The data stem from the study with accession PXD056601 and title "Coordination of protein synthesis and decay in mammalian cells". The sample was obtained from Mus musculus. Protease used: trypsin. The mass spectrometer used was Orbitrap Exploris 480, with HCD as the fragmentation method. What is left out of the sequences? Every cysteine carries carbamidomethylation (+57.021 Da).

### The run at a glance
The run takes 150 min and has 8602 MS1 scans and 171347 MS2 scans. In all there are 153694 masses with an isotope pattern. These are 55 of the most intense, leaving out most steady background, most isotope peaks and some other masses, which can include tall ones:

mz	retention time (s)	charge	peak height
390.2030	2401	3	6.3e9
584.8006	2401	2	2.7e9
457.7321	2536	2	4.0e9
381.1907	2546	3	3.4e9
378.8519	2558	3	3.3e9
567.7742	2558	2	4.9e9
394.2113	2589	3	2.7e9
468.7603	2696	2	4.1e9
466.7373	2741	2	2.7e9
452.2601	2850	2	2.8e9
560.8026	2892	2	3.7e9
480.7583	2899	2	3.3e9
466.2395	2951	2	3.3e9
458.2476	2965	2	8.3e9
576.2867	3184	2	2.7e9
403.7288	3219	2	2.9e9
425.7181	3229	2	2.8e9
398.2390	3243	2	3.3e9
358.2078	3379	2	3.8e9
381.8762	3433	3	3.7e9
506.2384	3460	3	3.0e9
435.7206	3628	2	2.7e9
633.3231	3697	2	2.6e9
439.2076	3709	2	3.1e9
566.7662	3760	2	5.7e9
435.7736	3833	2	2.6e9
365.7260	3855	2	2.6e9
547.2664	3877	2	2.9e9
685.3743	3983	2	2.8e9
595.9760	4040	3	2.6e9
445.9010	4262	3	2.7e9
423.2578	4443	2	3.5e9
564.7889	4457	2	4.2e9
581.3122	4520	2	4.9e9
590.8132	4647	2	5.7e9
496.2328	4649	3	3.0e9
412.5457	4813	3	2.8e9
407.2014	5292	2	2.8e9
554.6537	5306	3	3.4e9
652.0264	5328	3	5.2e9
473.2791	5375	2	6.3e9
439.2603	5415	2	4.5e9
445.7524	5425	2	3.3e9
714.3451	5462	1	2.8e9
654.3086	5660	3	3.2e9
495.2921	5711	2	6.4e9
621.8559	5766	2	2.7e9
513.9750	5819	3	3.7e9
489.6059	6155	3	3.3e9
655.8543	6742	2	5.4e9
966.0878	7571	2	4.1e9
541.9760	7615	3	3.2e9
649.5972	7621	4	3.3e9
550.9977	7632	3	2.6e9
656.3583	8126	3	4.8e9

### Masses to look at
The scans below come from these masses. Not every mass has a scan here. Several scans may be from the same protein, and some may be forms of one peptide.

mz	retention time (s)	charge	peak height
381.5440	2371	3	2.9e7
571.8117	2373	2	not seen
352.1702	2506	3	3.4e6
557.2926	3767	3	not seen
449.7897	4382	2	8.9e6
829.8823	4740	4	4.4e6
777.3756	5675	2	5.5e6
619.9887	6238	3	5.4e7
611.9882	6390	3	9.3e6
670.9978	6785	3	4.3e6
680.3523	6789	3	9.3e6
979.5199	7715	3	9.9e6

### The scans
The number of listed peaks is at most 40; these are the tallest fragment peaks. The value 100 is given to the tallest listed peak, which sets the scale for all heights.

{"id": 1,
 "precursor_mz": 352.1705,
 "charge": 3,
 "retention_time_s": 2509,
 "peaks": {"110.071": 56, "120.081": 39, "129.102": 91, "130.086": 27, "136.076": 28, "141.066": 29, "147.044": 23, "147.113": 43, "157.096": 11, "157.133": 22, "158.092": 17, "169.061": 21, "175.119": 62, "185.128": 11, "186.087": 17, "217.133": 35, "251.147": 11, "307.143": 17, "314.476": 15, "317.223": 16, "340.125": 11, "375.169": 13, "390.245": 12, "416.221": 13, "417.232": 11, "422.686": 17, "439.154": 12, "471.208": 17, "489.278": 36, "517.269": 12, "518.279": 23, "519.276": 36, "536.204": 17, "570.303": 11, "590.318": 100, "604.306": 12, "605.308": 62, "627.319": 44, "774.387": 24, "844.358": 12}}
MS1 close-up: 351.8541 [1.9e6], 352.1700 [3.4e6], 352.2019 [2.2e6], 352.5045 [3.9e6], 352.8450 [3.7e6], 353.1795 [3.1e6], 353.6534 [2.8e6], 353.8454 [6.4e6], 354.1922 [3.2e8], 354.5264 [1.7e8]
Peak identities:
| m/z | ion |
|---|---|
| 129.102 | y_1-H2O |
| 110.071 | immonium H |
| 147.113 | y_1 |
| 130.086 | y_1-NH3 |
| 471.208 | y_8^2+ |
| 422.686 | y_7^2+ |
| 307.143 | y_2 |
| 314.476 | y_8^3+ |
| 844.358 | y_7 |
Proposed sequence: LPGDHEVCK (confident)
Source protein: Phosphatidylinositide phosphatase SAC2 (Inpp5f, Q8CDA1)

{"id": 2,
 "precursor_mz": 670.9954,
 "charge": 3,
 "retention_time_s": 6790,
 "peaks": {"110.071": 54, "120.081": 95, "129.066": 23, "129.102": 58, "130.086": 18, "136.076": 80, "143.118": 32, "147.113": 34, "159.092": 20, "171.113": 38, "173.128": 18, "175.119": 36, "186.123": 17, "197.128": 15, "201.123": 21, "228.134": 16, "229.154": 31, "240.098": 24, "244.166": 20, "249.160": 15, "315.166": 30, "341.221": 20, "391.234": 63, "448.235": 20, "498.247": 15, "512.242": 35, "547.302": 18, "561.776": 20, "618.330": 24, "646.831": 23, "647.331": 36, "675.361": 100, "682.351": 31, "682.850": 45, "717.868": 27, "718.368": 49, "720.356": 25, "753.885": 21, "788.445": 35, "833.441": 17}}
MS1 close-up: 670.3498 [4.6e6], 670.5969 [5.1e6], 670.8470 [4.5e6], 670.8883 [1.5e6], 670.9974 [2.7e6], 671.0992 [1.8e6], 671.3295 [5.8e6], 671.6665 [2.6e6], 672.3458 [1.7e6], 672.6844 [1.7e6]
Peak identities:
| m/z | ion |
|---|---|
| 120.081 | immonium F |
| 136.076 | immonium Y |
| 391.234 | y_3 |
| 129.102 | y_1-H2O |
| 110.071 | immonium H |
| 171.113 | b_2 |
| 147.113 | y_1 |
| 143.118 | a_2 |
| 720.356 | y_6 |
| 244.166 | a_3 |
| 130.086 | y_1-NH3 |
| 833.441 | y_7 |
Proposed sequence: LGTDVHGTFSYLDDVPFK (fairly confident)
Source protein: Ubiquitin-associated protein 1 (Ubap1, Q8BH48)
Probably co-isolated: AVFWHSSAHVLGAAAEQQLGAVLCR [z=4] - y_1 175.119, y_3 448.235, y_4 547.302, y_6 675.361, y_7 788.445

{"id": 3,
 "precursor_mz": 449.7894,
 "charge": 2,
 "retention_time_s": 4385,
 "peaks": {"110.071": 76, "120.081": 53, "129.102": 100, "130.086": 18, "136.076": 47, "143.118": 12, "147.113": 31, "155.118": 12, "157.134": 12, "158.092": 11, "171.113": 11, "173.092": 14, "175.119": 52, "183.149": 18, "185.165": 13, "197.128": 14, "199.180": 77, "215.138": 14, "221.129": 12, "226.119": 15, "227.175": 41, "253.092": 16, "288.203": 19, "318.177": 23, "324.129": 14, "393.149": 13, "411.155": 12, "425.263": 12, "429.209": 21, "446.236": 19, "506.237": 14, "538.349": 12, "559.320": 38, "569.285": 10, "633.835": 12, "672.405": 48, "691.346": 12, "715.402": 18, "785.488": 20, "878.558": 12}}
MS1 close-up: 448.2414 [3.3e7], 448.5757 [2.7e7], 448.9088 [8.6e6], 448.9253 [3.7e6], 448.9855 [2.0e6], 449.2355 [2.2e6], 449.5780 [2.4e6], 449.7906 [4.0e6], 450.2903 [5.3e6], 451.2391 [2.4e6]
Peak identities:
| m/z | ion |
|---|---|
| 129.102 | y_1-H2O |
| 199.180 | a_2 |
| 672.405 | y_6 |
| 227.175 | b_2 |
| 559.320 | y_5 |
| 147.113 | y_1 |
| 318.177 | y_3 |
| 429.209 | y_4-NH3 |
| 785.488 | y_7 |
| 446.236 | y_4 |
| 130.086 | y_1-NH3 |
Proposed sequence: ILILQGNK (confident)
Source protein: WD repeat-containing protein 3 (Wdr3, Q8BHB4)

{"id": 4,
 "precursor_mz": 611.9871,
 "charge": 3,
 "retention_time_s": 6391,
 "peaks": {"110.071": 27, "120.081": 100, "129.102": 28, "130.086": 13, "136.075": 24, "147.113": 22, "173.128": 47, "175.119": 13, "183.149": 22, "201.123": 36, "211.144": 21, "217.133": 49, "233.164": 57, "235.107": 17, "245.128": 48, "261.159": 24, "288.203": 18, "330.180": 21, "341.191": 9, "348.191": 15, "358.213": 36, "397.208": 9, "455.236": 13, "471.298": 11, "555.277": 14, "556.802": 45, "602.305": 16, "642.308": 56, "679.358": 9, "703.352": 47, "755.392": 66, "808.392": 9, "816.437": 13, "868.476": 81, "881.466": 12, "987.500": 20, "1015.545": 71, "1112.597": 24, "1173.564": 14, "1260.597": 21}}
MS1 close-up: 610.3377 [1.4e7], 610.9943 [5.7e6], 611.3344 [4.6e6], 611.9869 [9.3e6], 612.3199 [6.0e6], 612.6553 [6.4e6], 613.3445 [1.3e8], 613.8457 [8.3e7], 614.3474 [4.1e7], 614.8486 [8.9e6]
Peak identities:
| m/z | ion |
|---|---|
| 120.081 | immonium F |
| 233.164 | a_2 |
| 703.352 | y_6 |
| 129.102 | y_1-H2O |
| 110.071 | immonium H |
| 261.159 | b_2 |
| 147.113 | y_1 |
| 1260.597 | y_12 |
| 330.180 | b_3-H2O |
| 987.500 | y_9 |
| 602.305 | y_5 |
| 348.191 | b_3 |
| 1173.564 | y_11 |
| 455.236 | y_4 |
| 816.437 | y_7 |
| 130.086 | y_1-NH3 |
| 341.191 | y_3 |
Proposed sequence: IFSLLSGEGNITFNGHK (confident)
Source protein: WD repeat-containing protein 3 (Wdr3, Q8BHB4)

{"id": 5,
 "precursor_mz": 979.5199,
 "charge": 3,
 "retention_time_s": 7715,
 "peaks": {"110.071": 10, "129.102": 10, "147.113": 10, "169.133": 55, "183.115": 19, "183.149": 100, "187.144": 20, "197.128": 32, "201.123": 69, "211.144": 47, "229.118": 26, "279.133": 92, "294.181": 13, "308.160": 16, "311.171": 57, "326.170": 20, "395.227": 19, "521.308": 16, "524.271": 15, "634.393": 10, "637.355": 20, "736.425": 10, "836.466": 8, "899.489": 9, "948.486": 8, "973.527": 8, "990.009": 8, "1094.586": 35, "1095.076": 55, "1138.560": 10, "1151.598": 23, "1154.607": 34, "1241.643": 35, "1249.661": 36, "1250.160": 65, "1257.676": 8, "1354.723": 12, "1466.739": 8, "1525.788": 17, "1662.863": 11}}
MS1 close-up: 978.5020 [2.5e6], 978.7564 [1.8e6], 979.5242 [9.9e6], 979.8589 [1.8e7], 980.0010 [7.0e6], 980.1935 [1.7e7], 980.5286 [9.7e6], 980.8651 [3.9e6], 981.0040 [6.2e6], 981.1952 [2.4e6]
Peak identities:
| m/z | ion |
|---|---|
| 183.149 | internal PL-CO |
| 201.123 | a_2 |
| 1250.160 | y_23^2+ iso1 |
| 311.171 | internal PVN |
| 169.133 | internal VP-CO |
| 211.144 | internal PL |
| 1249.661 | y_23^2+ |
| 1094.586 | y_20^2+ |
| 1241.643 | y_11 |
| 1154.607 | y_10 |
| 197.128 | internal VP |
| 229.118 | b_2 |
| 1151.598 | y_21^2+ |
| 637.355 | y_5 |
| 326.170 | b_3 |
| 395.227 | y_3 |
| 1525.788 | y_14 |
| 521.308 | internal PLPVN |
| 308.160 | b_3-H2O |
| 524.271 | y_4 |
| 294.181 | y_2 |
| 1354.723 | y_12 |
| 634.393 | internal PVNPIL |
| 147.113 | y_1 |
| 110.071 | immonium H |
| 736.425 | y_6 |
| 129.102 | y_1-H2O |
| 899.489 | y_7 |
| 973.527 | precursor-H2O^3+ |
Proposed sequence: EVPLPVNPILMAHGNISPSAYVLETFK (confident)
Source protein: WD repeat-containing protein 3 (Wdr3, Q8BHB4)

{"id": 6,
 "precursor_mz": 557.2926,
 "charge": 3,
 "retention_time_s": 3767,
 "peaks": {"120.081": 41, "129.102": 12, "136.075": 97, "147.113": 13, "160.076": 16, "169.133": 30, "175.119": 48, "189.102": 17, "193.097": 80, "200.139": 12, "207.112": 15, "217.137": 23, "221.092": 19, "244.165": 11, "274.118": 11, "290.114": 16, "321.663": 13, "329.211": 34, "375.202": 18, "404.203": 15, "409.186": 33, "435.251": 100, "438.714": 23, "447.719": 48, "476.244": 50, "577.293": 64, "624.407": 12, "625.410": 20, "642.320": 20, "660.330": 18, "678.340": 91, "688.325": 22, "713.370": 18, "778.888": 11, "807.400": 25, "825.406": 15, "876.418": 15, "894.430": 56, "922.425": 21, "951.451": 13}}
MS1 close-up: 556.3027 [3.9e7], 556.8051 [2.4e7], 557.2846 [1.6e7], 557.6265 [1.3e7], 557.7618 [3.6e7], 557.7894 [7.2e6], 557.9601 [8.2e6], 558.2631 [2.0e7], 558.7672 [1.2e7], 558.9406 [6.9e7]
Peak identities:
| m/z | ion |
|---|---|
| 577.293 | y_5 |
| 217.137 | a_2 |
| 713.370 | y_12^2+ |
| 147.113 | y_1 |
| 129.102 | y_1-H2O |
| 200.139 | y_2-H2O |
| 778.888 | y_13^2+ |
Proposed sequence: IMEAIELHREETAK (fairly confident)
Source protein: WD repeat-containing protein 3 (Wdr3, Q8BHB4)

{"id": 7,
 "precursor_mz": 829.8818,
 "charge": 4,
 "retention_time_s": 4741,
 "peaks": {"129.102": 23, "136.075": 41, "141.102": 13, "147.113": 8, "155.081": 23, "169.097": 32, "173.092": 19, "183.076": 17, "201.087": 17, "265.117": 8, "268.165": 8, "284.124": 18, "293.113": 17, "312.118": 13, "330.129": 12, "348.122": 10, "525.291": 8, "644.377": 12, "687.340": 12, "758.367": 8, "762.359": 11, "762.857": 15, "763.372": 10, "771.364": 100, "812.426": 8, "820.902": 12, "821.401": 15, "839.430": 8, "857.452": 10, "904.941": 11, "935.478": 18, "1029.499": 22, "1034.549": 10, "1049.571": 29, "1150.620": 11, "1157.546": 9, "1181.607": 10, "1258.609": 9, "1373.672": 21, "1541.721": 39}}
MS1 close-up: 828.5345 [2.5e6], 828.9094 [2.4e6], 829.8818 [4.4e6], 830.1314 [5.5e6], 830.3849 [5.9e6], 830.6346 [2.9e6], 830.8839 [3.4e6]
Peak identities:
| m/z | ion |
|---|---|
| 771.364 | y_14^2+ |
| 136.075 | immonium Y |
| 1541.721 | y_14 |
| 169.097 | internal PA |
| 129.102 | y_1-H2O |
| 155.081 | internal PG |
| 1029.499 | y_9 |
| 173.092 | a_2 |
| 284.124 | internal PGE |
| 183.076 | b_2-H2O |
| 293.113 | internal EY |
| 201.087 | b_2 |
| 762.857 | y_14-NH3^2+ |
| 821.401 | y_15^2+ iso1 |
| 141.102 | internal PA-CO |
| 312.118 | b_3-H2O |
| 820.902 | y_15^2+ |
| 330.129 | b_3 |
| 762.359 | y_14-H2O^2+ |
| 904.941 | y_17^2+ |
| 857.452 | y_7 |
| 1258.609 | y_11 |
| 268.165 | internal PAV |
| 265.117 | internal EY-CO |
| 147.113 | y_1 |
Proposed sequence: EAEYEESVAKEDQPAVPGETQGDNYFTGKK (fairly confident)
Source protein: WD repeat-containing protein 3 (Wdr3, Q8BHB4)
Probably co-isolated: DMTMFVTASKDNTAK [z=2] - b_3 348.122, y_9 935.478, y_10 1034.549, y_11 1181.607

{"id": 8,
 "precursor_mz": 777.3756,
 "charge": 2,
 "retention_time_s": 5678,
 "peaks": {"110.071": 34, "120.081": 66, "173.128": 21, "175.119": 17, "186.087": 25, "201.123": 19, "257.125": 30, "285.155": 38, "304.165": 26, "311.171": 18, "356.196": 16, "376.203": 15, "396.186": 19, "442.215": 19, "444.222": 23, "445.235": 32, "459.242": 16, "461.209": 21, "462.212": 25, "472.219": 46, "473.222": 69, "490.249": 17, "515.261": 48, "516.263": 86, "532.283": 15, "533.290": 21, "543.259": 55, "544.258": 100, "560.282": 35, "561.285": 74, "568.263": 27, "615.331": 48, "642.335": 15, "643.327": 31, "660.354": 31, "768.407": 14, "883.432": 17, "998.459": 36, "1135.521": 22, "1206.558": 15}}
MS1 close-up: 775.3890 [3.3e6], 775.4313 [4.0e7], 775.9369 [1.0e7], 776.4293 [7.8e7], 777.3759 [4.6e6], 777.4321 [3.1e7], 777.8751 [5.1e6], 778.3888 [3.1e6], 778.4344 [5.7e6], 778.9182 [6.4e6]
Peak identities:
| m/z | ion |
|---|---|
| 120.081 | immonium F |
| 998.459 | y_8 |
| 110.071 | immonium H |
| 568.263 | y_9^2+ |
| 1135.521 | y_9 |
| 173.128 | a_2 |
| 442.215 | y_7^2+ |
| 201.123 | b_2 |
| 883.432 | y_7 |
| 175.119 | y_1 |
| 1206.558 | y_10 |
| 768.407 | y_6 |
Proposed sequence: SLFAHDDSVMYLR (confident)
Source protein: WD repeat-containing protein 3 (Wdr3, Q8BHB4)

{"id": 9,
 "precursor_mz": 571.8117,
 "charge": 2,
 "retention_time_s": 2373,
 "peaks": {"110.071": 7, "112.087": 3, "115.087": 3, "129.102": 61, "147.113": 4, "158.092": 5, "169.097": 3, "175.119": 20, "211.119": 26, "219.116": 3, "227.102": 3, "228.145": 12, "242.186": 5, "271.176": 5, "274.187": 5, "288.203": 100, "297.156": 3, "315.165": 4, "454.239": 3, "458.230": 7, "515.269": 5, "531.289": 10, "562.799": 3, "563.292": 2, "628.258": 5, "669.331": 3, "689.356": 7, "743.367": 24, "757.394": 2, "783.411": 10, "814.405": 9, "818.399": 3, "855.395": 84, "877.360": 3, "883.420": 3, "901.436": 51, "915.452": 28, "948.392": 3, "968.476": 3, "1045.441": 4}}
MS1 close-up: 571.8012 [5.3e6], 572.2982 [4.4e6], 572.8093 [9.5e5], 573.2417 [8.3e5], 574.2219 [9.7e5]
Peak identities:
| m/z | ion |
|---|---|
| 901.436 | y_8 |
| 743.367 | y_6 |
| 175.119 | y_1 |
| 531.289 | y_4 |
| 814.405 | y_7 |
| 515.269 | y_9^2+ |
| 158.092 | y_1-NH3 |
| 242.186 | b_2 |
| 274.187 | y_2 |
| 883.420 | y_8-H2O |
| 112.087 | immonium R-NH3 |
| 563.292 | precursor-NH3^2+ |
Proposed sequence: LKSAPDQEVR (confident)
Source protein: ADP-ribosylation factor-like protein 3 (Arl3, Q9WUL7)
Probably co-isolated: ARPETNADLR [z=2] - b_2 228.145, y_2 288.203, b_4 454.239, b_6 669.331, y_6 689.356, y_7 818.399, b_8 855.395, y_8 915.452, b_9 968.476

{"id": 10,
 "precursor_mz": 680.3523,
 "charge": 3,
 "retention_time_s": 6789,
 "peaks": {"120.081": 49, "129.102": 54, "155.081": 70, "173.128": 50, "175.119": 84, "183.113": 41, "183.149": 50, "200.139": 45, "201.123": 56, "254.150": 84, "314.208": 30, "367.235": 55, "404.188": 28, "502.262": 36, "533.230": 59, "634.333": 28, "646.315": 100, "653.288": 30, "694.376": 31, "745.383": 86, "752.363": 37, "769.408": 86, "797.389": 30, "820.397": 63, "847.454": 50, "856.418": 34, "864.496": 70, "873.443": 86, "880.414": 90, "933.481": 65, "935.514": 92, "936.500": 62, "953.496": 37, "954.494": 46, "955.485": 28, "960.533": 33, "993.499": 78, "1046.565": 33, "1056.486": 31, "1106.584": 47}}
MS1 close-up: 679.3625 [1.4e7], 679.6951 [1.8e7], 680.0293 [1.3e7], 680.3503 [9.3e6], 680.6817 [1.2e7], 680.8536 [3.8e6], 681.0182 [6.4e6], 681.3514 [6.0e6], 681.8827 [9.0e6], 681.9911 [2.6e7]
Peak identities:
| m/z | ion |
|---|---|
| 935.514 | y_8 |
| 175.119 | y_1 |
| 864.496 | y_7 |
| 847.454 | y_7-NH3 |
| 120.081 | immonium F |
| 200.139 | a_2 |
| 694.376 | y_5 |
Proposed sequence: QVQDAIGFNMAGLDYLKR (tentative)
Source protein: WD repeat-containing protein 3 (Wdr3, Q8BHB4), if the peptide is right
Probably co-isolated: KLDPDSIPSPIQVIENDR [z=3] - y_3 404.188, y_4 533.230, y_5 646.315, y_6 745.383, b_7 769.408, y_7 873.443, b_9 953.496

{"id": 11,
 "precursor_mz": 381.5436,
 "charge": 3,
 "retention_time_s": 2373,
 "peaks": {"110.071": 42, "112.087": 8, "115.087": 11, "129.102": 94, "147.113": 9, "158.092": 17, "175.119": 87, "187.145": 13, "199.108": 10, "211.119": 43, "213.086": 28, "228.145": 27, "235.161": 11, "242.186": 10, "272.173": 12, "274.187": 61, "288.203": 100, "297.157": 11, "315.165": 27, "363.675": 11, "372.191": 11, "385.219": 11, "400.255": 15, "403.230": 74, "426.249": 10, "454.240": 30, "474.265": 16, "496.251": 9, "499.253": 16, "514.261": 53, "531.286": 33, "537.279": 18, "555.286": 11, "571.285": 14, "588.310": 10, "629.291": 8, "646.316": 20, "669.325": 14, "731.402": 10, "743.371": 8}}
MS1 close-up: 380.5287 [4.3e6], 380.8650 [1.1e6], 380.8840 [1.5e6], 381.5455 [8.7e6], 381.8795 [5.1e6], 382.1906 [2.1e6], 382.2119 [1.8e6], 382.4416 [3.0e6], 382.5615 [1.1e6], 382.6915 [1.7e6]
Same neutral mass as scan 9, in a different charge state and at about the same time. Recurring here: scan 9's b_2, y_1, y_2, y_4 and y_6.
Peak identities:
| m/z | ion |
|---|---|
| 175.119 | y_1 |
| 403.230 | y_3 |
| 274.187 | y_2 |
| 514.261 | y_4-NH3 |
| 531.286 | y_4 |
| 213.086 | internal PD |
| 646.316 | y_5 |
| 158.092 | y_1-NH3 |
| 400.255 | b_4 |
| 363.675 | y_6-NH3^2+ |
| 385.219 | y_3-H2O |
| 372.191 | y_6^2+ |
| 242.186 | b_2 |
| 629.291 | y_5-NH3 |
| 743.371 | y_6 |
| 112.087 | immonium R-NH3 |
Proposed sequence: LKSAPDQEVR (confident)
Source protein: ADP-ribosylation factor-like protein 3 (Arl3, Q9WUL7)

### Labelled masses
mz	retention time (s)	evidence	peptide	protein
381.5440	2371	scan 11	LKSAPDQEVR	Arl3
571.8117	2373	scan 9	LKSAPDQEVR	Arl3
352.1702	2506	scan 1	LPGDHEVCK	Inpp5f
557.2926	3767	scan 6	IMEAIELHREETAK	Wdr3
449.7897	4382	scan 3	ILILQGNK	Wdr3
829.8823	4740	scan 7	EAEYEESVAKEDQPAVPGETQGDNYFTGKK	Wdr3
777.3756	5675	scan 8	SLFAHDDSVMYLR	Wdr3
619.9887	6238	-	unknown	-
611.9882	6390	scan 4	IFSLLSGEGNITFNGHK	Wdr3
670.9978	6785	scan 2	LGTDVHGTFSYLDDVPFK	Ubap1
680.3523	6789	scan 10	QVQDAIGFNMAGLDYLKR (uncertain)	Wdr3, if the peptide is right
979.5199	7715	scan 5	EVPLPVNPILMAHGNISPSAYVLETFK	Wdr3

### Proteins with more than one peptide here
- Scans 3, 4, 5, 6, 7 and 8: 6 peptides of WD repeat-containing protein 3 (Wdr3, Q8BHB4). These scans cover residues 58-65, 91-107, 627-639, 719-748, 759-772 and 786-812 of its 942 residues. Scan 10 may belong here too.